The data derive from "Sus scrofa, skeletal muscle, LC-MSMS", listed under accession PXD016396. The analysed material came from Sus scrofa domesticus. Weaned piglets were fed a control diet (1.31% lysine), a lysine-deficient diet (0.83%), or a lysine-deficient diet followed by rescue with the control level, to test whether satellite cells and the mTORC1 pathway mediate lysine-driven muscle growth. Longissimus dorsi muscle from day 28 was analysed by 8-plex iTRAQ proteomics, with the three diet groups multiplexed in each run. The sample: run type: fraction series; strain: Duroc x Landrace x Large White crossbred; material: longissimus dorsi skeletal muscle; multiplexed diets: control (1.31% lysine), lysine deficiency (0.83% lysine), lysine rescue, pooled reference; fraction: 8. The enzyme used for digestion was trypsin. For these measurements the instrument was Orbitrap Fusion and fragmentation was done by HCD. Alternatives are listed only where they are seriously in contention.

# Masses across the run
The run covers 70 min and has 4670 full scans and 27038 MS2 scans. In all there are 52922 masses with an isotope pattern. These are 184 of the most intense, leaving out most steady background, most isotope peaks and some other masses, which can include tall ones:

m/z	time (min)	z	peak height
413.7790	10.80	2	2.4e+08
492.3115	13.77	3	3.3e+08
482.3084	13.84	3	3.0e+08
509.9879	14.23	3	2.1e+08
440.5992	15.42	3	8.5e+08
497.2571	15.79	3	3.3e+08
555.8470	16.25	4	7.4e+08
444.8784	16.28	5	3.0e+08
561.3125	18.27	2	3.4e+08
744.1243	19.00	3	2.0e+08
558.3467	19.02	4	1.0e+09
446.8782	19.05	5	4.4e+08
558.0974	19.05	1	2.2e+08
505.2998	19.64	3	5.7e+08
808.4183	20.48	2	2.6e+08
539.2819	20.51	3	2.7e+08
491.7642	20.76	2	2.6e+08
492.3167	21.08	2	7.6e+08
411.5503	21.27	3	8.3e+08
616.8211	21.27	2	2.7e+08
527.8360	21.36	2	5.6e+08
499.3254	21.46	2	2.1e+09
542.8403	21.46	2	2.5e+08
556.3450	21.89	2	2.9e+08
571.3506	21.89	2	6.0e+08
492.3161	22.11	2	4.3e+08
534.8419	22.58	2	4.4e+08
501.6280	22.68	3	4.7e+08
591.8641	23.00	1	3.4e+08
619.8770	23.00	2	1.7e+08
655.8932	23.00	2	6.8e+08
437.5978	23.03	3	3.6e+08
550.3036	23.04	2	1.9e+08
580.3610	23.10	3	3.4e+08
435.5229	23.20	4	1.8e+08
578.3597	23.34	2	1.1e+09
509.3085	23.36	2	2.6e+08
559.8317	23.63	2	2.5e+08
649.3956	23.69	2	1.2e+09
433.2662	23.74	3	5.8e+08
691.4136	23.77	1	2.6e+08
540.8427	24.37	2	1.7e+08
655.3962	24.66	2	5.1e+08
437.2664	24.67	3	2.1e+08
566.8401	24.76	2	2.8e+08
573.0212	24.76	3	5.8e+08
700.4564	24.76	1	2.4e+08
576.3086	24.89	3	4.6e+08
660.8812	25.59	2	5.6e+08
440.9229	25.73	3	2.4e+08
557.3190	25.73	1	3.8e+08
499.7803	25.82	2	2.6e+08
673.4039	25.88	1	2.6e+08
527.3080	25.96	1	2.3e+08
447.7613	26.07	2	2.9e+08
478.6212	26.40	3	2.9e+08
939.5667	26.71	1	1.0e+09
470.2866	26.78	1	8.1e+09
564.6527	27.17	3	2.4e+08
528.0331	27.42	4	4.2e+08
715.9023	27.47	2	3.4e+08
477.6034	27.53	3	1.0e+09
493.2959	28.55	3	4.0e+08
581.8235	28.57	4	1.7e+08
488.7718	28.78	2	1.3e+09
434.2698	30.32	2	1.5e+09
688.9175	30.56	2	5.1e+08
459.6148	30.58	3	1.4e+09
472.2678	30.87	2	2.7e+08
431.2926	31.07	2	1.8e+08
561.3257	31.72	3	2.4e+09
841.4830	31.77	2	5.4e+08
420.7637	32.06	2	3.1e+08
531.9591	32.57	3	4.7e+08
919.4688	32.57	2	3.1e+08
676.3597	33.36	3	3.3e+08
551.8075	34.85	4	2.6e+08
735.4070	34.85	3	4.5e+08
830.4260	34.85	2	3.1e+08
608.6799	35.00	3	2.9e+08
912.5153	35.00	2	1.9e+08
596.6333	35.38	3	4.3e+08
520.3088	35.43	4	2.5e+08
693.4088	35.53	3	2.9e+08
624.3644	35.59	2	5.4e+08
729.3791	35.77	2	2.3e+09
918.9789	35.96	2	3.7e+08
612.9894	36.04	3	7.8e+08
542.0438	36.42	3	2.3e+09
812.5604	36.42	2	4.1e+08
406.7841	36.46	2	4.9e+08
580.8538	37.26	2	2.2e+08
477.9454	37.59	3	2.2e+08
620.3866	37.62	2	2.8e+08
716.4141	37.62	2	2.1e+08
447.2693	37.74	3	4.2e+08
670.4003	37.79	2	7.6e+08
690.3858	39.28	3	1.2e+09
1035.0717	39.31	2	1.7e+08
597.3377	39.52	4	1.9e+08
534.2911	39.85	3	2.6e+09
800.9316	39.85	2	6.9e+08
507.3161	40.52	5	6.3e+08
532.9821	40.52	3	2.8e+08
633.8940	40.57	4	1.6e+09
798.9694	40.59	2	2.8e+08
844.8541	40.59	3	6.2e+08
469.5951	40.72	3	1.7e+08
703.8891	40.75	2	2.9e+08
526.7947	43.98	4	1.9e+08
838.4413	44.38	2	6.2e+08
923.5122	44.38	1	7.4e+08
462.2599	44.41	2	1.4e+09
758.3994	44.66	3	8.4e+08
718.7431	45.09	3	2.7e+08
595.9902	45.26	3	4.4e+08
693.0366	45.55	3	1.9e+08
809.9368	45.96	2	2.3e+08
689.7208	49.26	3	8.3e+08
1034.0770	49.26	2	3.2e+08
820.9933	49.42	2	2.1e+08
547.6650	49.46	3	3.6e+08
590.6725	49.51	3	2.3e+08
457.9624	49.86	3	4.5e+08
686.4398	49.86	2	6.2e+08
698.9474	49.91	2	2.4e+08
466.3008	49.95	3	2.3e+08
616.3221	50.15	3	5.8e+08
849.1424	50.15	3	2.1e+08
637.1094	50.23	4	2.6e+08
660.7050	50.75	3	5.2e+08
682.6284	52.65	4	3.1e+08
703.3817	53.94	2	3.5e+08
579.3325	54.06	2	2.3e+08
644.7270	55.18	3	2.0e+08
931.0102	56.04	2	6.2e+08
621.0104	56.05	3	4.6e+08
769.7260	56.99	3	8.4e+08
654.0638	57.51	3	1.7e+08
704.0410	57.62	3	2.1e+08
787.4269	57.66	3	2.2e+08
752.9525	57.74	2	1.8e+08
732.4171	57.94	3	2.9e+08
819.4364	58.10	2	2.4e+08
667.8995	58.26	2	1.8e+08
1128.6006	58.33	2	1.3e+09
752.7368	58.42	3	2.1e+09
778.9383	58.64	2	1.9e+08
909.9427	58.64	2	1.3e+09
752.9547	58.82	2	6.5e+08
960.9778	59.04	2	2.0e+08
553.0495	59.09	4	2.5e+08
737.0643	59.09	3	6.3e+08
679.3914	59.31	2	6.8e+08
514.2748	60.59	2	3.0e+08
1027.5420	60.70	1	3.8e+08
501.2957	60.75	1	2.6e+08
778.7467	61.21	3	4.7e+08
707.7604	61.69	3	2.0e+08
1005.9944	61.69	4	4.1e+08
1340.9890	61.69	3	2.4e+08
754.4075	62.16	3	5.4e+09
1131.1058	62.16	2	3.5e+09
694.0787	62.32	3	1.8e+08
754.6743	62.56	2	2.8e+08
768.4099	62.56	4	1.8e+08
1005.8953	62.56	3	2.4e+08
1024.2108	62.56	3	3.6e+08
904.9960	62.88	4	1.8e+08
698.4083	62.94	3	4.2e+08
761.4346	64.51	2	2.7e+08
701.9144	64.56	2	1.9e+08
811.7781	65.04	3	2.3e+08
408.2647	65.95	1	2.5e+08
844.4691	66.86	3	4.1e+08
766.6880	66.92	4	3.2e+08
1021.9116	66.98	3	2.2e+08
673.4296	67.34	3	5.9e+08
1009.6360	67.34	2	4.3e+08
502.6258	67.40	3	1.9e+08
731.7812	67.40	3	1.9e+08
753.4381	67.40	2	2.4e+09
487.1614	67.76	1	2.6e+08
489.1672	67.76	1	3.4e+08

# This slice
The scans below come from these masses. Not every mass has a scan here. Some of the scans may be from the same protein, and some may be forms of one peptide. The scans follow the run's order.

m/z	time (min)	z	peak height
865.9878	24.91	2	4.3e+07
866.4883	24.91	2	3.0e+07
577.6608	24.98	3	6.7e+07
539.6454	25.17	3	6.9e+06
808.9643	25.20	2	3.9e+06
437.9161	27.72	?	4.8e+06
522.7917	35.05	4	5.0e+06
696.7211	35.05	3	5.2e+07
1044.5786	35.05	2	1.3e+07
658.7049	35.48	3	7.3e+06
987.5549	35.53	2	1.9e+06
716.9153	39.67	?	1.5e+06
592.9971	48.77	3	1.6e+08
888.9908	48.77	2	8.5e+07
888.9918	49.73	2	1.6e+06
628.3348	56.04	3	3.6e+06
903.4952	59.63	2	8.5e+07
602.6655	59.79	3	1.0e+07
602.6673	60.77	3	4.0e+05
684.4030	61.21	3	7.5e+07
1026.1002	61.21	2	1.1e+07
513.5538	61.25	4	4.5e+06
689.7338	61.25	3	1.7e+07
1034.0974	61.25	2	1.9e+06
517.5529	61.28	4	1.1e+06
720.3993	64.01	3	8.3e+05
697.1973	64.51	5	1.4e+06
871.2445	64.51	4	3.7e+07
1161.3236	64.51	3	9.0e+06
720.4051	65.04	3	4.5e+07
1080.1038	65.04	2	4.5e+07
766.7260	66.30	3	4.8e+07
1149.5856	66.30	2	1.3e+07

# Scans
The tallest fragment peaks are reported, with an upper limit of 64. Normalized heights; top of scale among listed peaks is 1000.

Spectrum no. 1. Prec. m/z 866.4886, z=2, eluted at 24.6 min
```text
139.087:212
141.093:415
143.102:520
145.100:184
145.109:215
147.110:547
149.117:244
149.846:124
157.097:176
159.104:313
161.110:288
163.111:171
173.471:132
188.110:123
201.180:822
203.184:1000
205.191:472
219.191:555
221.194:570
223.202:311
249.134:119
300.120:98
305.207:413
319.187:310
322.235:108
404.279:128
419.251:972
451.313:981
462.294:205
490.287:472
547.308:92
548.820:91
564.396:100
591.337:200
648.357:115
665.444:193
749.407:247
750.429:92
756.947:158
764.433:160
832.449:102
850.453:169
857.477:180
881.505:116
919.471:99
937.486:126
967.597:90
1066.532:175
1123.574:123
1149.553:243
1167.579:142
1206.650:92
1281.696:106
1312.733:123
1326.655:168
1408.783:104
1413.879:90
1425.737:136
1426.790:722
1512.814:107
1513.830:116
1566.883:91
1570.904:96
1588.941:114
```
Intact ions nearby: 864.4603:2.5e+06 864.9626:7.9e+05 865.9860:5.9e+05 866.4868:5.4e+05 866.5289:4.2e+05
First choice: (+304.21)-NATGTTSETIK(+304.21) isolated at M+1
ID confidence: 99%
Source protein: Titin (A0A480SN35)
Matched peaks: y(1) at 451.313 | y(2) at 564.396 | y(3) at 665.444 | y(5) at 881.505 | y(10) at 1312.733 | b(1) at 419.251 | b(2) at 490.287 | b(3) at 591.337 | b(4) at 648.357 | b(5) at 749.407 | b(6) at 850.453 | b(7) at 937.486 | b(8) at 1066.532 | b(9) at 1167.579 | b(6)-H2O at 832.449 | b(7)-H2O at 919.471 | b(9)-H2O at 1149.553 | a(2) at 462.294 | precursor-NH3^2+ at 857.477

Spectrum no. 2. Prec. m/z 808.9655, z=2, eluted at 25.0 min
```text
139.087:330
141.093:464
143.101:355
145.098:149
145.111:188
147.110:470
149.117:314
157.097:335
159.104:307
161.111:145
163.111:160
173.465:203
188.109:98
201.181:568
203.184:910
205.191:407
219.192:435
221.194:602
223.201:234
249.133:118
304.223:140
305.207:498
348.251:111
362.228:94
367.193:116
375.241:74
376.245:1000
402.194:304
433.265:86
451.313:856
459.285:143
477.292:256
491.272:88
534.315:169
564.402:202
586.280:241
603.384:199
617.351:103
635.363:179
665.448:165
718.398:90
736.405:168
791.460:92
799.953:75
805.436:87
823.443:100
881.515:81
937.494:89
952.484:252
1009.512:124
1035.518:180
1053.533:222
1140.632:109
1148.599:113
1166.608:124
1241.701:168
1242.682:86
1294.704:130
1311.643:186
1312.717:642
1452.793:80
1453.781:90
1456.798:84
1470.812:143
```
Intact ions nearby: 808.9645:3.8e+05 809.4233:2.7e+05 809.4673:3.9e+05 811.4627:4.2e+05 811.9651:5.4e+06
First choice: (+304.21)-ATGTTSETIK(+304.21)
ID confidence: 99%
Source protein: Titin (A0A480SN35)
Matched peaks: y(1) at 451.313 | y(2) at 564.402 | y(3) at 665.448 | y(5) at 881.515 | y(8) at 1140.632 | y(9) at 1241.701 | b(1) at 376.245 | b(2) at 477.292 | b(3) at 534.315 | b(4) at 635.363 | b(5) at 736.405 | b(6) at 823.443 | b(7) at 952.484 | b(8) at 1053.533 | b(9) at 1166.608 | b(2)-H2O at 459.285 | b(4)-H2O at 617.351 | b(5)-H2O at 718.398 | b(6)-H2O at 805.436 | b(8)-H2O at 1035.518 | b(9)-H2O at 1148.599 | a(1) at 348.251 | precursor-H2O^2+ at 799.953

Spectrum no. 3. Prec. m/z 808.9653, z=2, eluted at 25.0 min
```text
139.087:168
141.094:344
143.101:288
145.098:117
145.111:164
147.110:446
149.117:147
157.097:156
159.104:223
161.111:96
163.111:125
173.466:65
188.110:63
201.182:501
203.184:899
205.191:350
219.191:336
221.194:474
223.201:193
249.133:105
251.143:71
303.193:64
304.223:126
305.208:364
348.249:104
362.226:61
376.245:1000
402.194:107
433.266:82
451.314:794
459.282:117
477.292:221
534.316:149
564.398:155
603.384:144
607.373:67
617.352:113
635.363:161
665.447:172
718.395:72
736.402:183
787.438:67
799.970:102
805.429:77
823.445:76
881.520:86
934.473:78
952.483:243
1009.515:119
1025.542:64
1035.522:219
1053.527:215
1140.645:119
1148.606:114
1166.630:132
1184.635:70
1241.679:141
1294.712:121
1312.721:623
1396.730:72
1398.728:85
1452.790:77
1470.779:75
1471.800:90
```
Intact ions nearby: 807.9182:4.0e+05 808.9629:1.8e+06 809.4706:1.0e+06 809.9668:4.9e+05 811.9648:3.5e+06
The same precursor as scan 2 and at about the same time. Shared peaks include that scan's b(8), b(9), y(1), y(2), y(3), y(5), y(8) and y(9).
First choice: (+304.21)-ATGTTSETIK(+304.21)
ID confidence: 99%
Source protein: Titin (A0A480SN35)
Matched peaks: y(1) at 451.314 | y(2) at 564.398 | y(3) at 665.447 | y(5) at 881.520 | y(8) at 1140.645 | y(9) at 1241.679 | b(1) at 376.245 | b(2) at 477.292 | b(3) at 534.316 | b(4) at 635.363 | b(5) at 736.402 | b(6) at 823.445 | b(7) at 952.483 | b(8) at 1053.527 | b(9) at 1166.630 | b(2)-H2O at 459.282 | b(4)-H2O at 617.352 | b(5)-H2O at 718.395 | b(6)-H2O at 805.429 | b(7)-H2O at 934.473 | b(8)-H2O at 1035.522 | b(9)-H2O at 1148.606 | a(1) at 348.249 | a(8) at 1025.542 | precursor-H2O^2+ at 799.970 | whole tag at 305.208

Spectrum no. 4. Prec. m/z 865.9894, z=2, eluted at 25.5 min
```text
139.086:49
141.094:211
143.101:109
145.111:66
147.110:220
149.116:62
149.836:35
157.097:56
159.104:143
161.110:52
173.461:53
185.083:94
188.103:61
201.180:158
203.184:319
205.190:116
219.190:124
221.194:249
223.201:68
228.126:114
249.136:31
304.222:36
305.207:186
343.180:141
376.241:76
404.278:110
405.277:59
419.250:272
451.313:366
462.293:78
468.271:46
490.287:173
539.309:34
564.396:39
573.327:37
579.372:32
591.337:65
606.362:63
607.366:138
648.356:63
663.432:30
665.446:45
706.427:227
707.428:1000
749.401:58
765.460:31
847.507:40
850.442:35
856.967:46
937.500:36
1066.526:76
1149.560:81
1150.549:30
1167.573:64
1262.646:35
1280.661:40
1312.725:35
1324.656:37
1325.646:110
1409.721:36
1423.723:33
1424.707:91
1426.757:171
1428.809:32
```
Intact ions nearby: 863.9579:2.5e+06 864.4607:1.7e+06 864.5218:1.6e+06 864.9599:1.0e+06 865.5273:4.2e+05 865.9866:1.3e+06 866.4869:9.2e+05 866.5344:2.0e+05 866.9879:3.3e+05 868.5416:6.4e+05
Compared with scan 2, this peptide measures about 114.05 Da heavier. The peaks in common include scan 2's y(1), y(2) and y(3). Moved by the same mass: scan 2's b(1) to 490.287 (b(2) here), b(2) to 591.337 (b(3) here), b(3) to 648.356 (b(4) here), b(4) to 749.401 (b(5) here), b(5) to 850.442 (b(6) here).
First choice: (+304.21)-NATGTTSETIK(+304.21)
ID confidence: 99%
Source protein: Titin (A0A480SN35)
Matched peaks: y(1) at 451.313 | y(2) at 564.396 | y(3) at 665.446 | y(10) at 1312.725 | b(1) at 419.250 | b(2) at 490.287 | b(3) at 591.337 | b(4) at 648.356 | b(5) at 749.401 | b(6) at 850.442 | b(7) at 937.500 | b(8) at 1066.526 | b(9) at 1167.573 | b(10) at 1280.661 | b(3)-H2O at 573.327 | b(9)-H2O at 1149.560 | b(9)-NH3 at 1150.549 | b(10)-H2O at 1262.646 | a(2) at 462.293 | precursor-H2O^2+ at 856.967

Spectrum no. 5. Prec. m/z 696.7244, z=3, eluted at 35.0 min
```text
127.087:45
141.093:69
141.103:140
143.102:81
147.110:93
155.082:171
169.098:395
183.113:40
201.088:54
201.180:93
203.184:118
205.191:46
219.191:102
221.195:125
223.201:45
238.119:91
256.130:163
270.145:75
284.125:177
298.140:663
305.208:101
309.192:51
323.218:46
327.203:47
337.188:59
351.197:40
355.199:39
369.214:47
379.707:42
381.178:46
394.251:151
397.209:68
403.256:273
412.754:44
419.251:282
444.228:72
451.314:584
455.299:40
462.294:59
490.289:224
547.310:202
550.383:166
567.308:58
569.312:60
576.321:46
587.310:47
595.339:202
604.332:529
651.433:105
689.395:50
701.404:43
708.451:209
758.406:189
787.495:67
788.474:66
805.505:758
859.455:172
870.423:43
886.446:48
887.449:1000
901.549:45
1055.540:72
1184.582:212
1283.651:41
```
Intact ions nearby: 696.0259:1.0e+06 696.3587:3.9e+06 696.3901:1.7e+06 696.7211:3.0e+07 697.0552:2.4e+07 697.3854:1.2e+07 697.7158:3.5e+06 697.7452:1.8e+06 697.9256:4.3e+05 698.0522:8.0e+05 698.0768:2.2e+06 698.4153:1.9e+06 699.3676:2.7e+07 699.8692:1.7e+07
First choice: (+304.21)-NAGGPGEPAEVPGTVK(+304.21)
ID confidence: 99%
Source protein: Titin (A0A480SN35)
Matched peaks: y(1) at 451.314 | y(2) at 550.383 | y(3) at 651.433 | y(4) at 708.451 | y(5) at 805.505 | y(5)^2+ at 403.256 | b(1) at 419.251 | b(2) at 490.289 | b(3) at 547.310 | b(4) at 604.332 | b(6) at 758.406 | b(7) at 887.449 | b(9) at 1055.540 | b(10) at 1184.582 | b(11) at 1283.651 | y(5)-H2O at 787.495 | y(5)-NH3 at 788.474 | y(5)-H2O^2+ at 394.251 | b(4)-NH3 at 587.310 | b(7)-NH3 at 870.423 | a(2) at 462.294 | a(7) at 859.455 | GP-CO internal at 127.087 | PA-CO internal at 141.103 | GP internal at 155.082 | PA internal at 169.098 | AE internal at 201.088 | PGT-H2O internal at 238.119 | PGT internal at 256.130 | PGE internal at 284.125 | EPA internal at 298.140 | PGEP internal at 381.178 | PAEV internal at 397.209

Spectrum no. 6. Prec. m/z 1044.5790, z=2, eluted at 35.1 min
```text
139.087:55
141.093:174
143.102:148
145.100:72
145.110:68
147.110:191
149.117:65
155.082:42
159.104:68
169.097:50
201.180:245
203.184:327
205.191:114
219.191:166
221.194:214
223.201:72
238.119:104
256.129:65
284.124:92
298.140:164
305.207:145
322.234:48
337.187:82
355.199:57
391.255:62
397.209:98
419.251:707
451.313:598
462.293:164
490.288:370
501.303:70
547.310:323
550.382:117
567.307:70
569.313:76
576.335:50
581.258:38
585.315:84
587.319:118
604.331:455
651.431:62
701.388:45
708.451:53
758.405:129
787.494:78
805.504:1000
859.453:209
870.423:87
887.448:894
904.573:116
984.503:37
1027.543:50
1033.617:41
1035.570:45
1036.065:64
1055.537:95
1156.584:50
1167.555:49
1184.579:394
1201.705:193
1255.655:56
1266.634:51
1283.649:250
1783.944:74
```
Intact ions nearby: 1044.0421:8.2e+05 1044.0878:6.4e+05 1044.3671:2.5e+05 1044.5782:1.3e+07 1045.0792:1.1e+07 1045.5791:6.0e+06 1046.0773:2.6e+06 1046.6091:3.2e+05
The same neutral mass as scan 5, in a different charge state and at about the same time. Shared peaks include scan 5's b(9), b(10), b(11), y(1), y(2), y(3), y(4) and y(5).
First choice: (+304.21)-NAGGPGEPAEVPGTVK(+304.21)
ID confidence: 99%
Source protein: Titin (A0A480SN35)
Matched peaks: y(1) at 451.313 | y(2) at 550.382 | y(3) at 651.431 | y(4) at 708.451 | y(5) at 805.504 | y(6) at 904.573 | y(7) at 1033.617 | y(9) at 1201.705 | b(1) at 419.251 | b(2) at 490.288 | b(3) at 547.310 | b(4) at 604.331 | b(5) at 701.388 | b(6) at 758.405 | b(7) at 887.448 | b(8) at 984.503 | b(9) at 1055.537 | b(10) at 1184.579 | b(11) at 1283.649 | y(5)-H2O at 787.494 | b(7)-NH3 at 870.423 | b(10)-NH3 at 1167.555 | b(11)-NH3 at 1266.634 | a(1) at 391.255 | a(2) at 462.293 | a(4) at 576.335 | a(7) at 859.453 | a(9) at 1027.543 | a(10) at 1156.584 | a(11) at 1255.655 | precursor-H2O^2+ at 1035.570 | precursor-NH3^2+ at 1036.065 | GP internal at 155.082 | PA internal at 169.097 | PGT-H2O internal at 238.119 | PGT internal at 256.129 | PGE internal at 284.124 | EPA internal at 298.140 | VPGT internal at 355.199 | PAEV internal at 397.209

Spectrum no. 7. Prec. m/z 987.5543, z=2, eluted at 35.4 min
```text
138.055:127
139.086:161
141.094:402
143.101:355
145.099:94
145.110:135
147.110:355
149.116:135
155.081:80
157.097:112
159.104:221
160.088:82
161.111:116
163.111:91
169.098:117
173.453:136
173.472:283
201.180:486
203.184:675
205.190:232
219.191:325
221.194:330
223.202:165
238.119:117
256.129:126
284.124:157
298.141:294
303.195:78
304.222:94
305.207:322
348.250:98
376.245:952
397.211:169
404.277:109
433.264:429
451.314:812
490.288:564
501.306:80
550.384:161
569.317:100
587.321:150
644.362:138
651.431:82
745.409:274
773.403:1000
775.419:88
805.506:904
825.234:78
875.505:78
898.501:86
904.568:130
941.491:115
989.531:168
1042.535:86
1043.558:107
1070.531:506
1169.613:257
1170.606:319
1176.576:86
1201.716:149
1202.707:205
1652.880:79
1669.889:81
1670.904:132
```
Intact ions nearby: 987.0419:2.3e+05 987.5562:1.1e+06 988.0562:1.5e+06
Compared with scan 6, the neutral mass is about 114.05 Da lighter. The peaks in common include scan 6's y(1), y(2), y(3), y(5), y(6) and y(9). Shifted by that mass: that scan's b(2) to 376.245 (b(1) here), b(3) to 433.264 (b(2) here), b(4) to 490.288 (b(3) here), b(6) to 644.362 (b(5) here), b(7) to 773.403 (b(6) here).
First choice: (+304.21)-AGGPGEPAEVPGTVK(+304.21)
ID confidence: 99%
Source protein: Titin (A0A480SN35)
Matched peaks: y(1) at 451.314 | y(2) at 550.384 | y(3) at 651.431 | y(5) at 805.506 | y(6) at 904.568 | y(9) at 1201.716 | b(1) at 376.245 | b(2) at 433.264 | b(3) at 490.288 | b(5) at 644.362 | b(6) at 773.403 | b(8) at 941.491 | b(9) at 1070.531 | b(10) at 1169.613 | a(1) at 348.250 | a(6) at 745.409 | a(9) at 1042.535 | GP internal at 155.081 | PGT-H2O internal at 238.119 | PGT internal at 256.129 | PGE internal at 284.124 | b(10) iso1 at 1170.606

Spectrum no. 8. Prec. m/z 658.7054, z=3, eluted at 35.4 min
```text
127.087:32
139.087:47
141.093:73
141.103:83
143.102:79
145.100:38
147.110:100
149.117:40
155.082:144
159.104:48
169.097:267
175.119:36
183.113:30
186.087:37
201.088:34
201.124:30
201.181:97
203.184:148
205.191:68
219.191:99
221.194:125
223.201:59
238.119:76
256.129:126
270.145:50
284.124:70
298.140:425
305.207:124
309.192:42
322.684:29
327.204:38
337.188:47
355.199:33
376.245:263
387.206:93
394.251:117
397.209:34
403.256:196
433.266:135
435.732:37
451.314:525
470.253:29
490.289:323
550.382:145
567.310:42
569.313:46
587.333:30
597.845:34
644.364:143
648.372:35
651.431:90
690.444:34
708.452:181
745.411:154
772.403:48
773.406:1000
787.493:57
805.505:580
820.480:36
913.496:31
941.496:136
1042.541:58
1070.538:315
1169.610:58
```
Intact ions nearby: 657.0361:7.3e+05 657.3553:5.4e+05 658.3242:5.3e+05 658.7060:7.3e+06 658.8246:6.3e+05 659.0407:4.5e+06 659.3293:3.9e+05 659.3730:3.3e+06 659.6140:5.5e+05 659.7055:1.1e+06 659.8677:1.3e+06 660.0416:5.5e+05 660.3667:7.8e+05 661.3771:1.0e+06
The same neutral mass as scan 7, at another charge and at about the same time. The peaks in common include that scan's b(6), b(8), b(9), b(10), y(1), y(2), y(3) and y(5).
First choice: (+304.21)-AGGPGEPAEVPGTVK(+304.21)
ID confidence: 99%
Source protein: Titin (A0A480SN35)
Matched peaks: y(1) at 451.314 | y(2) at 550.382 | y(3) at 651.431 | y(4) at 708.452 | y(5) at 805.505 | y(5)^2+ at 403.256 | b(1) at 376.245 | b(2) at 433.266 | b(3) at 490.289 | b(5) at 644.364 | b(6) at 773.406 | b(8) at 941.496 | b(9) at 1070.538 | b(10) at 1169.610 | y(4)-H2O at 690.444 | y(5)-H2O at 787.493 | y(5)-H2O^2+ at 394.251 | a(6) at 745.411 | a(8) at 913.496 | a(9) at 1042.541 | GP-CO internal at 127.087 | PA-CO internal at 141.103 | GP internal at 155.082 | PA internal at 169.097 | TV-H2O internal at 183.113 | AE internal at 201.088 | TV internal at 201.124 | PGT-H2O internal at 238.119 | PGT internal at 256.129 | PGE internal at 284.124 | EPA internal at 298.140 | PAEV internal at 397.209

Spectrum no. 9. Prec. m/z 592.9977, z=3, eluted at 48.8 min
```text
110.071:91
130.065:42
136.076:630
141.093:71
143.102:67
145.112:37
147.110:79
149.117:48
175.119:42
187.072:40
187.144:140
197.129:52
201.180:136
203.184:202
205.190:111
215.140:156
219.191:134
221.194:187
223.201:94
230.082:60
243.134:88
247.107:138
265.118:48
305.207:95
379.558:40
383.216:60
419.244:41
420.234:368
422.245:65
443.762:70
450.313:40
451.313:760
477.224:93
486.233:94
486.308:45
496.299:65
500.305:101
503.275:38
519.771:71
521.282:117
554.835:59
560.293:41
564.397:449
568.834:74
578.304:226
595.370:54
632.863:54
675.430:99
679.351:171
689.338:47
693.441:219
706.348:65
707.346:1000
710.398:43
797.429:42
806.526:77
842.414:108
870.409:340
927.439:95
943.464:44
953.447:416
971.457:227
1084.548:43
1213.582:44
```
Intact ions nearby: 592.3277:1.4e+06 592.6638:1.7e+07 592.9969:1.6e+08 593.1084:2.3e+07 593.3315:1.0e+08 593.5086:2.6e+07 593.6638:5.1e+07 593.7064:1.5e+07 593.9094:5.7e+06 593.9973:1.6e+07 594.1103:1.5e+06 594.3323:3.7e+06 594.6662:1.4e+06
First choice: (+304.21)-DTGEYTLELK(+304.21)
ID confidence: 99%
Source protein: Titin (A0A480SN35)
Matched peaks: y(1) at 451.313 | y(2) at 564.397 | y(3) at 693.441 | y(4) at 806.526 | b(1) at 420.234 | b(2) at 521.282 | b(3) at 578.304 | b(4) at 707.346 | b(5) at 870.409 | b(6) at 971.457 | b(7) at 1084.548 | b(8) at 1213.582 | y(3)-H2O at 675.430 | b(2)-H2O at 503.275 | b(3)-H2O at 560.293 | b(4)-H2O at 689.338 | b(6)-H2O at 953.447 | a(4) at 679.351 | a(5) at 842.414 | a(6) at 943.464 | GE internal at 187.072 | TL-CO internal at 187.144 | TL-H2O internal at 197.129 | TL internal at 215.140 | LE internal at 243.134 | YT-H2O internal at 247.107 | YT internal at 265.118 | immonium Y at 136.076

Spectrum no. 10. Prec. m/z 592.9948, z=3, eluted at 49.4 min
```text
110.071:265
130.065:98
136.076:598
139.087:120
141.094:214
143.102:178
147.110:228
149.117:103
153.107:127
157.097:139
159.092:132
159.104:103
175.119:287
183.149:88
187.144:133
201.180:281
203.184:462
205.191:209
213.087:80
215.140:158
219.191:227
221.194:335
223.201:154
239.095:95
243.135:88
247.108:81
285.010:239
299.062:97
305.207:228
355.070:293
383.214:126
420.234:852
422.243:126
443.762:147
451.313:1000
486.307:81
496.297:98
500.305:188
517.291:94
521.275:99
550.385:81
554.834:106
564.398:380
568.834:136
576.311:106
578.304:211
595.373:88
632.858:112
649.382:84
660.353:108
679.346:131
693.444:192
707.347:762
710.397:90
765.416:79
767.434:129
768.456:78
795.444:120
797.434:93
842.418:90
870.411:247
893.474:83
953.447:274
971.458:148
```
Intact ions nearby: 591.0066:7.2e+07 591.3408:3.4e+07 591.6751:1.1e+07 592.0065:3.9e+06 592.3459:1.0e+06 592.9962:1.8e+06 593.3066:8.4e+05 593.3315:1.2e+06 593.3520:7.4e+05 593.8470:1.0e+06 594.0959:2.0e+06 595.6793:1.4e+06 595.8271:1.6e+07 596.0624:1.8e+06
The same precursor as scan 9. The peaks in common include that scan's b(2), b(3), b(4), b(5), b(6), y(1), y(2) and y(3).
First choice: (+304.21)-DTGEYTLELK(+304.21)
ID confidence: 99%
Source protein: Titin (A0A480SN35)
Matched peaks: y(1) at 451.313 | y(2) at 564.398 | y(3) at 693.444 | b(1) at 420.234 | b(2) at 521.275 | b(3) at 578.304 | b(4) at 707.347 | b(5) at 870.411 | b(6) at 971.458 | b(6)-H2O at 953.447 | a(5) at 842.418 | immonium Y at 136.076

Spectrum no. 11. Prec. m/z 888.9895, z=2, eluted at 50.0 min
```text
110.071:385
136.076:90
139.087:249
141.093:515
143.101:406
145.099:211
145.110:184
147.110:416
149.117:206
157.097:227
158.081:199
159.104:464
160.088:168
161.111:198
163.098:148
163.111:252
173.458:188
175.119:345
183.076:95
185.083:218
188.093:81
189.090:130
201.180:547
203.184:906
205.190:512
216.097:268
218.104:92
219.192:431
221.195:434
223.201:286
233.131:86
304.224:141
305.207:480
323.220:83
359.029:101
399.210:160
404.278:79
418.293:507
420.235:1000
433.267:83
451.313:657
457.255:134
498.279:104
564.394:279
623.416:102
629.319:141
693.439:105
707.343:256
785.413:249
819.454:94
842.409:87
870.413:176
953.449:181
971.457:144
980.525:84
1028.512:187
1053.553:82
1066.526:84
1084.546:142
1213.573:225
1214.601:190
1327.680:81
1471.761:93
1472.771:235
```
Same neutral mass as scan 10, at another charge. The peaks in common include scan 10's b(1), b(4), b(5), b(6), y(1), y(2) and y(3).
First choice: (+304.21)-DTGEYTLELK(+304.21)
ID confidence: 99%
Source protein: Titin (A0A480SN35)
Matched peaks: y(1) at 451.313 | y(2) at 564.394 | y(3) at 693.439 | b(1) at 420.235 | b(4) at 707.343 | b(5) at 870.413 | b(6) at 971.457 | b(7) at 1084.546 | b(8) at 1213.573 | b(6)-H2O at 953.449 | b(7)-H2O at 1066.526 | a(5) at 842.409 | immonium Y at 136.076 | whole tag at 305.207

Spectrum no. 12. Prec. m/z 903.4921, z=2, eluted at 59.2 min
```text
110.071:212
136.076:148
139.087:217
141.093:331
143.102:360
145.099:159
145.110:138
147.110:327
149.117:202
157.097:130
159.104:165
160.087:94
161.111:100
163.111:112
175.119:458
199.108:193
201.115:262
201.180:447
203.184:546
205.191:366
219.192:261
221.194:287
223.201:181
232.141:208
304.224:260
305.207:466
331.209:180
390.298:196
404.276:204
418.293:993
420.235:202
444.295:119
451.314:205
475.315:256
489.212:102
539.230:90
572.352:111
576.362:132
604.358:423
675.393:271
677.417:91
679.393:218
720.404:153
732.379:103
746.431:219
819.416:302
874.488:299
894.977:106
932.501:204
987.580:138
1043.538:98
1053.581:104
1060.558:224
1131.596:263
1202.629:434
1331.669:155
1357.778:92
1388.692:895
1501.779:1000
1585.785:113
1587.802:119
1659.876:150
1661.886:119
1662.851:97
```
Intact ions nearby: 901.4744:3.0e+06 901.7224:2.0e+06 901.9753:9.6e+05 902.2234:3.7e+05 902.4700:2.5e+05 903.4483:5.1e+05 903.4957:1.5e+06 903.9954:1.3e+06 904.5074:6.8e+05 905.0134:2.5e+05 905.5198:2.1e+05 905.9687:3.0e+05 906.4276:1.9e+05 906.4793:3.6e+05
First choice: (+304.21)-LGEAAQLSC(+57.02)QIVGR
ID confidence: 99%
Source protein: Titin (A0A480SN35)
Matched peaks: y(1) at 175.119 | y(2) at 232.141 | y(3) at 331.209 | y(4) at 444.295 | y(5) at 572.352 | y(6) at 732.379 | y(7) at 819.416 | y(8) at 932.501 | y(9) at 1060.558 | y(10) at 1131.596 | y(11) at 1202.629 | y(12) at 1331.669 | y(13) at 1388.692 | b(1) at 418.293 | b(2) at 475.315 | b(3) at 604.358 | b(4) at 675.393 | b(5) at 746.431 | b(6) at 874.488 | b(7) at 987.580 | y(9)-NH3 at 1043.538 | a(1) at 390.298 | a(3) at 576.362 | precursor-NH3^2+ at 894.977 | VG internal at 157.097 | QLSC(+57.02) internal at 489.212

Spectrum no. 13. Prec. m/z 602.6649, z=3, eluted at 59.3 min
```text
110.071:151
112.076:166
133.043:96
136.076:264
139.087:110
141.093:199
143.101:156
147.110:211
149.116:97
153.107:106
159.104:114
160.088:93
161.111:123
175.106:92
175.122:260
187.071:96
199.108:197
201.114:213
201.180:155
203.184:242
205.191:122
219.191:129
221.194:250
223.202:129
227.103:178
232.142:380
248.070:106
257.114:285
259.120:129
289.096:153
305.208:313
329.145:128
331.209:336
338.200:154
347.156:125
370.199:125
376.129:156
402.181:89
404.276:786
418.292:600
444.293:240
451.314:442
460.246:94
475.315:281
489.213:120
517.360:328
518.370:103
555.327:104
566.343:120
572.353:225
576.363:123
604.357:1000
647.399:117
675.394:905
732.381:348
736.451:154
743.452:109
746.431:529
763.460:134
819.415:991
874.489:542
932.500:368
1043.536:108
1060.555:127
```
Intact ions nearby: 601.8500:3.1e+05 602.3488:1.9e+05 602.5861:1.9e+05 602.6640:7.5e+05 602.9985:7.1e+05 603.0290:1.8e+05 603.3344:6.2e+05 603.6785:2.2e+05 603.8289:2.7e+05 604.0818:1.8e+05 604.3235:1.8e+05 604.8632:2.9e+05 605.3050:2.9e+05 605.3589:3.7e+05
Same neutral mass as scan 12, in a different charge state and at about the same time. Recurring here: scan 12's y(2), y(3), y(4), y(5), y(6), y(7), y(8) and y(9).
First choice: (+304.21)-LGEAAQLSC(+57.02)QIVGR
ID confidence: 99%
Source protein: Titin (A0A480SN35)
Matched peaks: y(1) at 175.122 | y(2) at 232.142 | y(3) at 331.209 | y(4) at 444.293 | y(5) at 572.353 | y(6) at 732.381 | y(7) at 819.415 | y(8) at 932.500 | y(9) at 1060.555 | b(1) at 418.292 | b(2) at 475.315 | b(3) at 604.357 | b(4) at 675.394 | b(5) at 746.431 | b(6) at 874.489 | y(5)-NH3 at 555.327 | y(9)-NH3 at 1043.536 | a(3) at 576.363 | a(4) at 647.399 | GE internal at 187.071 | SC(+57.02) internal at 248.070 | C(+57.02)Q internal at 289.096 | GEAA internal at 329.145 | SC(+57.02)Q internal at 376.129 | C(+57.02)QI internal at 402.181 | QLSC(+57.02) internal at 489.213 | immonium C(cam) at 133.043

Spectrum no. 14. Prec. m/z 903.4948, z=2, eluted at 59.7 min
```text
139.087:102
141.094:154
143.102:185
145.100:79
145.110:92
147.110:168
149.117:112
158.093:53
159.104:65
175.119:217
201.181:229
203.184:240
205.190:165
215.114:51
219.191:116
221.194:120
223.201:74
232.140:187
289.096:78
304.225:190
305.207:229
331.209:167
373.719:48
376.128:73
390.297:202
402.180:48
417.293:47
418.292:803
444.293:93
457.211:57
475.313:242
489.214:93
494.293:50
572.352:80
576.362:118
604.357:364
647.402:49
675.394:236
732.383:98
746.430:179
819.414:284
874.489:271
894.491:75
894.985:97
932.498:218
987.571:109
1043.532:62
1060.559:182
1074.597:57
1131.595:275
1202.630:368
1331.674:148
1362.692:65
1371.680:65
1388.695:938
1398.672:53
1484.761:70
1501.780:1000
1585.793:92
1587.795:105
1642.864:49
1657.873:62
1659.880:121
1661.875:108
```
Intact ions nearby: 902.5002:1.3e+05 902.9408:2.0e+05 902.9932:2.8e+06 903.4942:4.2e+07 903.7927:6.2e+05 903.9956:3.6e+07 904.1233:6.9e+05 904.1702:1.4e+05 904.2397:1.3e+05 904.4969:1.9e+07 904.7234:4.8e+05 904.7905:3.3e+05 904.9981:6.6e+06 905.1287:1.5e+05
The same neutral mass as scan 13, at another charge and at about the same time. The peaks in common include scan 13's y(2), y(3), y(4), y(5), y(6), y(7), y(8) and y(9).
First choice: (+304.21)-LGEAAQLSC(+57.02)QIVGR
ID confidence: 99%
Source protein: Titin (A0A480SN35)
Matched peaks: y(1) at 175.119 | y(2) at 232.140 | y(3) at 331.209 | y(4) at 444.293 | y(5) at 572.352 | y(6) at 732.383 | y(7) at 819.414 | y(8) at 932.498 | y(9) at 1060.559 | y(10) at 1131.595 | y(11) at 1202.630 | y(12) at 1331.674 | y(13) at 1388.695 | b(1) at 418.292 | b(2) at 475.313 | b(3) at 604.357 | b(4) at 675.394 | b(5) at 746.430 | b(6) at 874.489 | b(7) at 987.571 | b(8) at 1074.597 | b(10) at 1362.692 | y(1)-NH3 at 158.093 | y(2)-NH3 at 215.114 | y(9)-NH3 at 1043.532 | y(13)-NH3 at 1371.680 | a(1) at 390.297 | a(3) at 576.362 | a(4) at 647.402 | precursor-H2O^2+ at 894.491 | precursor-NH3^2+ at 894.985 | C(+57.02)Q internal at 289.096 | SC(+57.02)Q internal at 376.128 | C(+57.02)QI internal at 402.180 | QLSC(+57.02) internal at 489.214

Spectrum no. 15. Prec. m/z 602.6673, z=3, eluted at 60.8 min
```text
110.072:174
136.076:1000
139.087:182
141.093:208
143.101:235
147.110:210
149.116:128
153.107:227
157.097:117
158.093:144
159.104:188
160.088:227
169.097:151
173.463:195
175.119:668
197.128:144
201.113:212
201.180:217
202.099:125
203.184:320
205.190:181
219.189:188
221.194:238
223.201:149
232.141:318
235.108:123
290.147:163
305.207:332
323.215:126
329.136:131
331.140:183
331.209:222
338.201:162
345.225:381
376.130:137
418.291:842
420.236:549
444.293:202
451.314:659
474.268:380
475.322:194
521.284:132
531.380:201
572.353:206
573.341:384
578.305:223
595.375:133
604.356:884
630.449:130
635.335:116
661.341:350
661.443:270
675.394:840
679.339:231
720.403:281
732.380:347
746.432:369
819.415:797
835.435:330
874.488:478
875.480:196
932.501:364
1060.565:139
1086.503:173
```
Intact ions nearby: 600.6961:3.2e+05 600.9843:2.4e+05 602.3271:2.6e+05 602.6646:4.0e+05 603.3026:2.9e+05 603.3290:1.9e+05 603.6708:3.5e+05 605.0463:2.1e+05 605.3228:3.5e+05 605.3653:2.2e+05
The same neutral mass as scan 14, at another charge. The peaks in common include scan 14's y(2), y(3), y(4), y(5), y(6), y(7), y(8) and y(9).
First choice: (+304.21)-LGEAAQLSC(+57.02)QIVGR
ID confidence: 99%
Source protein: Titin (A0A480SN35)
Matched peaks: y(1) at 175.119 | y(2) at 232.141 | y(3) at 331.209 | y(4) at 444.293 | y(5) at 572.353 | y(6) at 732.380 | y(7) at 819.415 | y(8) at 932.501 | y(9) at 1060.565 | b(1) at 418.291 | b(2) at 475.322 | b(3) at 604.356 | b(4) at 675.394 | b(5) at 746.432 | b(6) at 874.488 | y(1)-NH3 at 158.093 | SC(+57.02)Q internal at 376.130

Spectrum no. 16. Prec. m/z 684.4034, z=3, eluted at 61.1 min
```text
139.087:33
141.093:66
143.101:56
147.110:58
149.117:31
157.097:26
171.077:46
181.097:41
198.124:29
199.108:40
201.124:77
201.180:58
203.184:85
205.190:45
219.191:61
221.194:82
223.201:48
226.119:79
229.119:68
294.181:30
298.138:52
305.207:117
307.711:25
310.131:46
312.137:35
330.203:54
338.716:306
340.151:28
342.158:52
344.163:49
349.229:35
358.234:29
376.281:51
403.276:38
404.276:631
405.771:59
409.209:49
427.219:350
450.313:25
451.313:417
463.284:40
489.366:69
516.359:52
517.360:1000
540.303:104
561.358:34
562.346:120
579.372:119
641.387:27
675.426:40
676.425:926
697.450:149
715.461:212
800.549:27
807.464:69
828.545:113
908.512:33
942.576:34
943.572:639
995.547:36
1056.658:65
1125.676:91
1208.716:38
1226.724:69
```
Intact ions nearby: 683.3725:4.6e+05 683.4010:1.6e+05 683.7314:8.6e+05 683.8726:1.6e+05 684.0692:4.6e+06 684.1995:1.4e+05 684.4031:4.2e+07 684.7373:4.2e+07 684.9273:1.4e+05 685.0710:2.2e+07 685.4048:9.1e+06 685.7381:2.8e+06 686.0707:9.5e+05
First choice: (+304.21)-VLPTIDLSTMPQK(+304.21)
ID confidence: 99%
Source protein: Titin (A0A480SN35)
Matched peaks: y(1) at 451.313 | y(2) at 579.372 | y(3) at 676.425 | y(3)^2+ at 338.716 | y(4) at 807.464 | y(5) at 908.512 | y(6) at 995.547 | b(1) at 404.276 | b(2) at 517.360 | b(4) at 715.461 | b(5) at 828.545 | b(6) at 943.572 | b(7) at 1056.658 | y(2)-NH3 at 562.346 | y(3)-NH3^2+ at 330.203 | b(4)-H2O at 697.450 | b(8)-H2O at 1125.676 | b(9)-H2O at 1226.724 | a(1) at 376.281 | a(2) at 489.366 | a(5) at 800.549 | PT-H2O internal at 181.097 | PQ-CO internal at 198.124 | PT internal at 199.108 | LS internal at 201.124 | PQ internal at 226.119 | ID internal at 229.119 | PTID internal at 427.219

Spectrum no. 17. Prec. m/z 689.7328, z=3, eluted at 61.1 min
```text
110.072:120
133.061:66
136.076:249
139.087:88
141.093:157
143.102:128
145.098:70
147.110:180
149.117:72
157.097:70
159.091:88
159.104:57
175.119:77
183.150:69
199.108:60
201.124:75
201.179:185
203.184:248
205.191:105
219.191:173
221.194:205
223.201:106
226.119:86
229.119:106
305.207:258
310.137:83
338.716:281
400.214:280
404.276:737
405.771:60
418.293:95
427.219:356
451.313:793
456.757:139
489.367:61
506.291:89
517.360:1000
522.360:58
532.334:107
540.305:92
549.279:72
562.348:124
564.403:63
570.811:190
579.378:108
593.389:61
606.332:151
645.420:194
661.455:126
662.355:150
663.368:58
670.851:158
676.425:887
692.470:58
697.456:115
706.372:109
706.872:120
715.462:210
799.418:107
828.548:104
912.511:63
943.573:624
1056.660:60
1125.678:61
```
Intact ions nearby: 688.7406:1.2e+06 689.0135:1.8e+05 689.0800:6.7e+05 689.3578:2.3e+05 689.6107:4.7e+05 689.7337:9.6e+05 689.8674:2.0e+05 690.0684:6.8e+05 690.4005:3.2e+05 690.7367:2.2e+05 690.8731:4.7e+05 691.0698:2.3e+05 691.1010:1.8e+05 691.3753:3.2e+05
Relative to scan 16, the neutral mass is about 15.99 Da heavier. The peaks in common include scan 16's b(4), b(5), b(6), b(7), y(1), y(2), y(3) and y(3)^2+.
First choice: (+304.21)-VLPTIDLSTM(+15.99)PQK(+304.21)
ID confidence: 99%
Source protein: Titin (A0A480SN35)
Matched peaks: y(1) at 451.313 | y(2) at 579.378 | y(3) at 676.425 | y(3)^2+ at 338.716 | b(1) at 404.276 | b(2) at 517.360 | b(4) at 715.462 | b(5) at 828.548 | b(6) at 943.573 | b(7) at 1056.660 | y(2)-NH3 at 562.348 | b(4)-H2O at 697.456 | b(8)-H2O at 1125.678 | a(2) at 489.367 | PT internal at 199.108 | LS internal at 201.124 | PQ internal at 226.119 | ID internal at 229.119 | PTID internal at 427.219

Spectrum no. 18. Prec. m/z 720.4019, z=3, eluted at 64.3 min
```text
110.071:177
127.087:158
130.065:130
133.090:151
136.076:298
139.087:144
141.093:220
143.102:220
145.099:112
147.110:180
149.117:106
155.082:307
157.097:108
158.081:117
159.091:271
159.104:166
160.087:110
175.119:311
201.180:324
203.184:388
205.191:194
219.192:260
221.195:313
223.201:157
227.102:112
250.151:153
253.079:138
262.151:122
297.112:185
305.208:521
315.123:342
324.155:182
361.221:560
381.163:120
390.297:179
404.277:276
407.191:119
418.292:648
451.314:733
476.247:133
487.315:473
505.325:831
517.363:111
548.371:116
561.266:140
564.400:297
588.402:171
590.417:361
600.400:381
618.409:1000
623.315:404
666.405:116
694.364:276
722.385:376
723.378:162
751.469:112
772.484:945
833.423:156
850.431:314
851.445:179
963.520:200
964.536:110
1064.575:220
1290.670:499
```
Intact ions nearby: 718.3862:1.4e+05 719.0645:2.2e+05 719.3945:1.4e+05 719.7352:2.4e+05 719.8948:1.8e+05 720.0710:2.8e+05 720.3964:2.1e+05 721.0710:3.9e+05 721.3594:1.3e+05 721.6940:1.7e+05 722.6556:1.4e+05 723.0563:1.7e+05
First choice: (+304.21)-ISIPGPPETLQVFDVSR
ID confidence: 99%
Source protein: Titin (A0A480SN35)
Matched peaks: y(1) at 175.119 | y(2) at 262.151 | y(3) at 361.221 | y(4) at 476.247 | y(5) at 623.315 | y(6) at 722.385 | y(7) at 850.431 | y(8) at 963.520 | y(9) at 1064.575 | y(11) at 1290.670 | y(12)^2+ at 694.364 | b(1) at 418.292 | b(2) at 505.325 | b(3) at 618.409 | b(5) at 772.484 | y(7)-NH3 at 833.423 | b(2)-H2O at 487.315 | b(3)-H2O at 600.400 | a(1) at 390.297 | a(3) at 590.417 | PG-CO internal at 127.087 | PG internal at 155.082 | PE internal at 227.102 | PPE internal at 324.155

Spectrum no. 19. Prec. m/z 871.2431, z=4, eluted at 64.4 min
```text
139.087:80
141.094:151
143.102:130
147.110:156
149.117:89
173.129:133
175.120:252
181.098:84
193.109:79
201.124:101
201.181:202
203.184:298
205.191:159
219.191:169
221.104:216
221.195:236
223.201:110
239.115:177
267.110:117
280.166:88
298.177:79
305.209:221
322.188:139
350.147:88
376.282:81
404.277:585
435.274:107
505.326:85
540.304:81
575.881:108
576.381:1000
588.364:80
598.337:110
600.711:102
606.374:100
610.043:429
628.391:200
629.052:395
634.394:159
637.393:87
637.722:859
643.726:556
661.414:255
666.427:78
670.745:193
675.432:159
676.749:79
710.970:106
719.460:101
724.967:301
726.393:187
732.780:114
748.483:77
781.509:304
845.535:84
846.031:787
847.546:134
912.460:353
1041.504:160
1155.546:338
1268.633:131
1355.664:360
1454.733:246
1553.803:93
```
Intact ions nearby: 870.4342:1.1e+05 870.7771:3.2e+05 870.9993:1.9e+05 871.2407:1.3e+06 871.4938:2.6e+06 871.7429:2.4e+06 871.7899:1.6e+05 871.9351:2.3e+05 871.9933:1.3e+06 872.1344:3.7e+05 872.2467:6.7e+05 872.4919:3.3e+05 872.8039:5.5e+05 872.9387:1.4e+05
First choice: (+304.21)-VTTLK(+304.21)PTVLEHTVVSLNEGEQYLFR
ID confidence: 99%
Source protein: Titin (A0A480SN35)
Matched peaks: y(1) at 175.120 | y(2) at 322.188 | y(3) at 435.274 | y(4) at 598.337 | y(5) at 726.393 | y(7) at 912.460 | y(8) at 1041.504 | y(9) at 1155.546 | y(10) at 1268.633 | y(11) at 1355.664 | y(12) at 1454.733 | y(13) at 1553.803 | b(1) at 404.277 | b(2) at 505.326 | b(3) at 606.374 | b(4) at 719.460 | b(5)^2+ at 576.381 | b(7)^2+ at 675.432 | b(8)^2+ at 724.967 | b(9)^2+ at 781.509 | b(10)^2+ at 846.031 | b(11)^3+ at 610.043 | b(12)^3+ at 643.726 | b(13)^3+ at 676.749 | b(3)-H2O at 588.364 | b(7)-H2O^2+ at 666.427 | a(1) at 376.282 | TV-CO internal at 173.129 | TV internal at 201.124 | HT-H2O internal at 221.104 | HT internal at 239.115 | EH internal at 267.110 | PTV-H2O internal at 280.166 | PTV internal at 298.177 | PTVLE internal at 540.304 | TTLK(+304.21) internal at 748.483

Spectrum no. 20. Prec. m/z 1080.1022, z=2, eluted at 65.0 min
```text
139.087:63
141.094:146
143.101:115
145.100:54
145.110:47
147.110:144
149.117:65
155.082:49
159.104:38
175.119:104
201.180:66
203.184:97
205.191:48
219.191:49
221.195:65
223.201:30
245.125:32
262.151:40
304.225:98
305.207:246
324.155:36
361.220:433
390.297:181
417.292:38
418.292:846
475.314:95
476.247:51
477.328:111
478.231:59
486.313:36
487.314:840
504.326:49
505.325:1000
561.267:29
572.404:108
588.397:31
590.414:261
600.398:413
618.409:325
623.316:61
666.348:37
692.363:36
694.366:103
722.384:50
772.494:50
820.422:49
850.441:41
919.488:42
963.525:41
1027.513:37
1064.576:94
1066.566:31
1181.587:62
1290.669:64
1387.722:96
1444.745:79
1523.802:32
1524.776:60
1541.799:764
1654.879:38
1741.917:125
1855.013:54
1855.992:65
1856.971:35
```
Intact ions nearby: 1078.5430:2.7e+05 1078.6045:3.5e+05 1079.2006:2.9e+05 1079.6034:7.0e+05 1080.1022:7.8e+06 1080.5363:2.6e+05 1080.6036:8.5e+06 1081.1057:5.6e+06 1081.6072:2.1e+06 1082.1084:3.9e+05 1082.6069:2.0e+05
The same neutral mass as scan 18, at another charge. Shared peaks include that scan's y(4), y(5), y(6), y(7), y(8), y(9), y(11) and y(12)^2+.
First choice: (+304.21)-ISIPGPPETLQVFDVSR
ID confidence: 99%
Source protein: Titin (A0A480SN35)
Matched peaks: y(1) at 175.119 | y(2) at 262.151 | y(3) at 361.220 | y(4) at 476.247 | y(5) at 623.316 | y(6) at 722.384 | y(7) at 850.441 | y(8) at 963.525 | y(9) at 1064.576 | y(11) at 1290.669 | y(12) at 1387.722 | y(12)^2+ at 694.366 | y(13) at 1444.745 | y(14) at 1541.799 | y(15) at 1654.879 | y(16) at 1741.917 | b(2) at 505.325 | b(3) at 618.409 | b(5) at 772.494 | y(2)-NH3 at 245.125 | y(14)-NH3 at 1524.776 | b(2)-H2O at 487.314 | b(3)-H2O at 600.398 | a(3) at 590.414 | PG internal at 155.082 | PPE internal at 324.155 | PGPPE internal at 478.231 | PPETLQ internal at 666.348

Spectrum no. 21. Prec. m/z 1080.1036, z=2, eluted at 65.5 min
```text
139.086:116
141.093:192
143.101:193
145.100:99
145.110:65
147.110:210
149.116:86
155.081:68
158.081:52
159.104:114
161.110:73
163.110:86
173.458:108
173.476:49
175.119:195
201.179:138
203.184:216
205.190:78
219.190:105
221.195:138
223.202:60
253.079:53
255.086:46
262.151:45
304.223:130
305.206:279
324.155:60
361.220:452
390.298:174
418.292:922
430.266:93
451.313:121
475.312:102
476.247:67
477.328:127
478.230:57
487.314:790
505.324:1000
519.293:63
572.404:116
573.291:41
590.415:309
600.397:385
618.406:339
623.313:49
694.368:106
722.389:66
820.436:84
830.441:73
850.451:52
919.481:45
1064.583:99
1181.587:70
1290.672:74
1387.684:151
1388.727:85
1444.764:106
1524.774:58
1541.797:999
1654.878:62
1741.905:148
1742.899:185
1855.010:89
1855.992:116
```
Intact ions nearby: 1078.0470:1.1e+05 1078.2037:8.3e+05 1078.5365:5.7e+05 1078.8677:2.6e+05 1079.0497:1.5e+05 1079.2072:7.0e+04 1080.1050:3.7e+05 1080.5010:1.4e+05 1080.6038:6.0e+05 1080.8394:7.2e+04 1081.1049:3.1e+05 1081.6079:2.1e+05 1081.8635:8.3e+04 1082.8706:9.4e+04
The same precursor as scan 20 and at about the same time. The peaks in common include scan 20's y(7), y(9), y(11), y(12)^2+, y(13), y(14), y(15) and y(16).
First choice: (+304.21)-ISIPGPPETLQVFDVSR
ID confidence: 99%
Source protein: Titin (A0A480SN35)
Matched peaks: y(1) at 175.119 | y(2) at 262.151 | y(3) at 361.220 | y(4) at 476.247 | y(5) at 623.313 | y(6) at 722.389 | y(7) at 850.451 | y(9) at 1064.583 | y(11) at 1290.672 | y(12)^2+ at 694.368 | y(13) at 1444.764 | y(14) at 1541.797 | y(15) at 1654.878 | y(16) at 1741.905 | b(1) at 418.292 | b(2) at 505.324 | b(3) at 618.406 | y(14)-NH3 at 1524.774 | b(2)-H2O at 487.314 | b(3)-H2O at 600.397 | a(1) at 390.298 | a(2) at 477.328 | a(3) at 590.415 | PG internal at 155.081 | PPE internal at 324.155 | PGPPE internal at 478.230 | y(16) iso1 at 1742.899

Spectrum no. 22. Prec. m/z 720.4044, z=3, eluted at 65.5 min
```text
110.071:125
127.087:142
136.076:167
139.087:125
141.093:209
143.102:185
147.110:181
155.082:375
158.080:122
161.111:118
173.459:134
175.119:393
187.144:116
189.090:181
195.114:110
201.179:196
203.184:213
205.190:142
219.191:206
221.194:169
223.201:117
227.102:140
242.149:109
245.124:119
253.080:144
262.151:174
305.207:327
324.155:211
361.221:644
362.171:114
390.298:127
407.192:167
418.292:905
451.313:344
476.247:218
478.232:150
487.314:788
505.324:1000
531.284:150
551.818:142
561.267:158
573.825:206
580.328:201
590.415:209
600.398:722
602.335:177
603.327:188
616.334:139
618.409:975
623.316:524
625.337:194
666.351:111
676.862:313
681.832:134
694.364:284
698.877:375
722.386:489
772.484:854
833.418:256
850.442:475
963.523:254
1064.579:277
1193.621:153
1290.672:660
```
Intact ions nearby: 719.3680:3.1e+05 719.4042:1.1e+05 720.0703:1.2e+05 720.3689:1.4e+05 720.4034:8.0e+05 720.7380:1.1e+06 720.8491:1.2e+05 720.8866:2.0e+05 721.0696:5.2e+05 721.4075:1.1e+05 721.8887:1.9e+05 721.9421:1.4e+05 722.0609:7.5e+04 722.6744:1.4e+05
Same neutral mass as scan 21, in a different charge state and at about the same time. Shared peaks include that scan's y(3), y(4), y(5), y(6), y(7), y(9), y(11) and y(12)^2+.
First choice: (+304.21)-ISIPGPPETLQVFDVSR
ID confidence: 99%
Source protein: Titin (A0A480SN35)
Matched peaks: y(1) at 175.119 | y(2) at 262.151 | y(3) at 361.221 | y(4) at 476.247 | y(5) at 623.316 | y(6) at 722.386 | y(7) at 850.442 | y(8) at 963.523 | y(9) at 1064.579 | y(10) at 1193.621 | y(11) at 1290.672 | y(12)^2+ at 694.364 | b(1) at 418.292 | b(2) at 505.324 | b(3) at 618.409 | b(5) at 772.484 | y(2)-NH3 at 245.124 | y(7)-NH3 at 833.418 | b(2)-H2O at 487.314 | b(3)-H2O at 600.398 | a(1) at 390.298 | a(3) at 590.415 | PG-CO internal at 127.087 | PG internal at 155.082 | PP internal at 195.114 | PE internal at 227.102 | LQ internal at 242.149 | PPE internal at 324.155 | VFD internal at 362.171 | PGPPE internal at 478.232 | PPETLQ internal at 666.351

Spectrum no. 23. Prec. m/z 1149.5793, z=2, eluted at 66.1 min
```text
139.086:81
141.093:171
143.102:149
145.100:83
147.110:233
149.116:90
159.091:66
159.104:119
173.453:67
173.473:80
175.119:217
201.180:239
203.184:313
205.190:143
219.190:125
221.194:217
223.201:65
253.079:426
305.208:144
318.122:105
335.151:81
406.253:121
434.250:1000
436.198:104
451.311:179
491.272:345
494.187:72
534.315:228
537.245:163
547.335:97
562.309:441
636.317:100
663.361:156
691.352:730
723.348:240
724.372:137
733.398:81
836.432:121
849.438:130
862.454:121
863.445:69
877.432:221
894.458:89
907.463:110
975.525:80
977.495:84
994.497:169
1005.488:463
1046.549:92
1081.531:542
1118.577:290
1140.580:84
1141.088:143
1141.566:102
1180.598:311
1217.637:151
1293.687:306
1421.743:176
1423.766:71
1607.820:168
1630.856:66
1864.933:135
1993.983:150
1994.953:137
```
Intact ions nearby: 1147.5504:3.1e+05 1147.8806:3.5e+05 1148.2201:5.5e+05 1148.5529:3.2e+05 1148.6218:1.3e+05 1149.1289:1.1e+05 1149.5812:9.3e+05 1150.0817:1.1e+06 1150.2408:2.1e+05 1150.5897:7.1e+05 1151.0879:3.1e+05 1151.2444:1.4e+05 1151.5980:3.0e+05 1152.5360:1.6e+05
First choice: (+304.21)-EGAEWQLVSSAISVTTC(+57.02)R
ID confidence: 99%
Source protein: Titin (A0A480SN35)
Matched peaks: y(1) at 175.119 | y(2) at 335.151 | y(3) at 436.198 | y(4) at 537.245 | y(5) at 636.317 | y(6) at 723.348 | y(7) at 836.432 | y(8) at 907.463 | y(9) at 994.497 | y(10) at 1081.531 | y(11) at 1180.598 | y(12) at 1293.687 | y(13) at 1421.743 | y(14) at 1607.820 | y(17) at 1864.933 | b(1) at 434.250 | b(2) at 491.272 | b(3) at 562.309 | b(4) at 691.352 | b(5) at 877.432 | b(6) at 1005.488 | b(7) at 1118.577 | b(8) at 1217.637 | y(2)-NH3 at 318.122 | a(1) at 406.253 | a(3) at 534.315 | a(4) at 663.361 | a(5) at 849.438 | a(6) at 977.495 | precursor-H2O^2+ at 1140.580 | precursor-NH3^2+ at 1141.088 | immonium W at 159.091

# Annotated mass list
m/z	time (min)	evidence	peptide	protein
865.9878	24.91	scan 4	(+304.21)-NATGTTSETIK(+304.21)	Titin (A0A480SN35)
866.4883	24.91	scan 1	(+304.21)-NATGTTSETIK(+304.21) isolated at M+1	Titin (A0A480SN35)
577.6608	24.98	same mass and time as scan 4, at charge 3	(+304.21)-NATGTTSETIK(+304.21)	Titin (A0A480SN35)
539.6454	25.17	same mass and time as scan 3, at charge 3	(+304.21)-ATGTTSETIK(+304.21)	Titin (A0A480SN35)
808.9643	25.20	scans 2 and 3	(+304.21)-ATGTTSETIK(+304.21)	Titin (A0A480SN35)
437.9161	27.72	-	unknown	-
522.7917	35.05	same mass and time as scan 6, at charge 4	(+304.21)-NAGGPGEPAEVPGTVK(+304.21)	Titin (A0A480SN35)
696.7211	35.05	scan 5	(+304.21)-NAGGPGEPAEVPGTVK(+304.21)	Titin (A0A480SN35)
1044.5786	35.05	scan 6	(+304.21)-NAGGPGEPAEVPGTVK(+304.21)	Titin (A0A480SN35)
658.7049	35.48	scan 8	(+304.21)-AGGPGEPAEVPGTVK(+304.21)	Titin (A0A480SN35)
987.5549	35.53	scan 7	(+304.21)-AGGPGEPAEVPGTVK(+304.21)	Titin (A0A480SN35)
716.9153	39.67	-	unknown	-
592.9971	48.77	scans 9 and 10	(+304.21)-DTGEYTLELK(+304.21)	Titin (A0A480SN35)
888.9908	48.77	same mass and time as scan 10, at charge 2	(+304.21)-DTGEYTLELK(+304.21)	Titin (A0A480SN35)
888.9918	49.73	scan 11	(+304.21)-DTGEYTLELK(+304.21)	Titin (A0A480SN35)
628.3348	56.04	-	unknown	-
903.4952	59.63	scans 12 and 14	(+304.21)-LGEAAQLSC(+57.02)QIVGR	Titin (A0A480SN35)
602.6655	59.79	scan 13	(+304.21)-LGEAAQLSC(+57.02)QIVGR	Titin (A0A480SN35)
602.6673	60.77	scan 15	(+304.21)-LGEAAQLSC(+57.02)QIVGR	Titin (A0A480SN35)
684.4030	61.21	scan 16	(+304.21)-VLPTIDLSTMPQK(+304.21)	Titin (A0A480SN35)
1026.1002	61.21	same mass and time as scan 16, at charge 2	(+304.21)-VLPTIDLSTMPQK(+304.21)	Titin (A0A480SN35)
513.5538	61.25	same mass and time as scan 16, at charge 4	(+304.21)-VLPTIDLSTMPQK(+304.21)	Titin (A0A480SN35)
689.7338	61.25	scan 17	(+304.21)-VLPTIDLSTM(+15.99)PQK(+304.21)	Titin (A0A480SN35)
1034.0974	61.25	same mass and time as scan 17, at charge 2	(+304.21)-VLPTIDLSTM(+15.99)PQK(+304.21)	Titin (A0A480SN35)
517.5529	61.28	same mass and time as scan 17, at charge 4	(+304.21)-VLPTIDLSTM(+15.99)PQK(+304.21)	Titin (A0A480SN35)
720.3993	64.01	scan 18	(+304.21)-ISIPGPPETLQVFDVSR	Titin (A0A480SN35)
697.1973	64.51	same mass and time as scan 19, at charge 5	(+304.21)-VTTLK(+304.21)PTVLEHTVVSLNEGEQYLFR	Titin (A0A480SN35)
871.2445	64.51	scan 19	(+304.21)-VTTLK(+304.21)PTVLEHTVVSLNEGEQYLFR	Titin (A0A480SN35)
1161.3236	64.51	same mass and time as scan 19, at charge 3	(+304.21)-VTTLK(+304.21)PTVLEHTVVSLNEGEQYLFR	Titin (A0A480SN35)
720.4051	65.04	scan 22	(+304.21)-ISIPGPPETLQVFDVSR	Titin (A0A480SN35)
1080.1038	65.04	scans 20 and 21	(+304.21)-ISIPGPPETLQVFDVSR	Titin (A0A480SN35)
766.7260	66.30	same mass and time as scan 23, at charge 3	(+304.21)-EGAEWQLVSSAISVTTC(+57.02)R	Titin (A0A480SN35)
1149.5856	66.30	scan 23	(+304.21)-EGAEWQLVSSAISVTTC(+57.02)R	Titin (A0A480SN35)

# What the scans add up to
- Scans 1, 2, 3, 4, 5, 6, 7, 8, 9, 10, 11, 12, 13, 14, 15, 16, 17, 18, 19, 20, 21, 22 and 23: 10 peptides of Titin (A0A480SN35). These scans cover residues 24459-24483, 24509-24521, 24580-24600, 24704-24720, 24886-24901, 25321-25334 and 25542-25559 of its 28113 residues.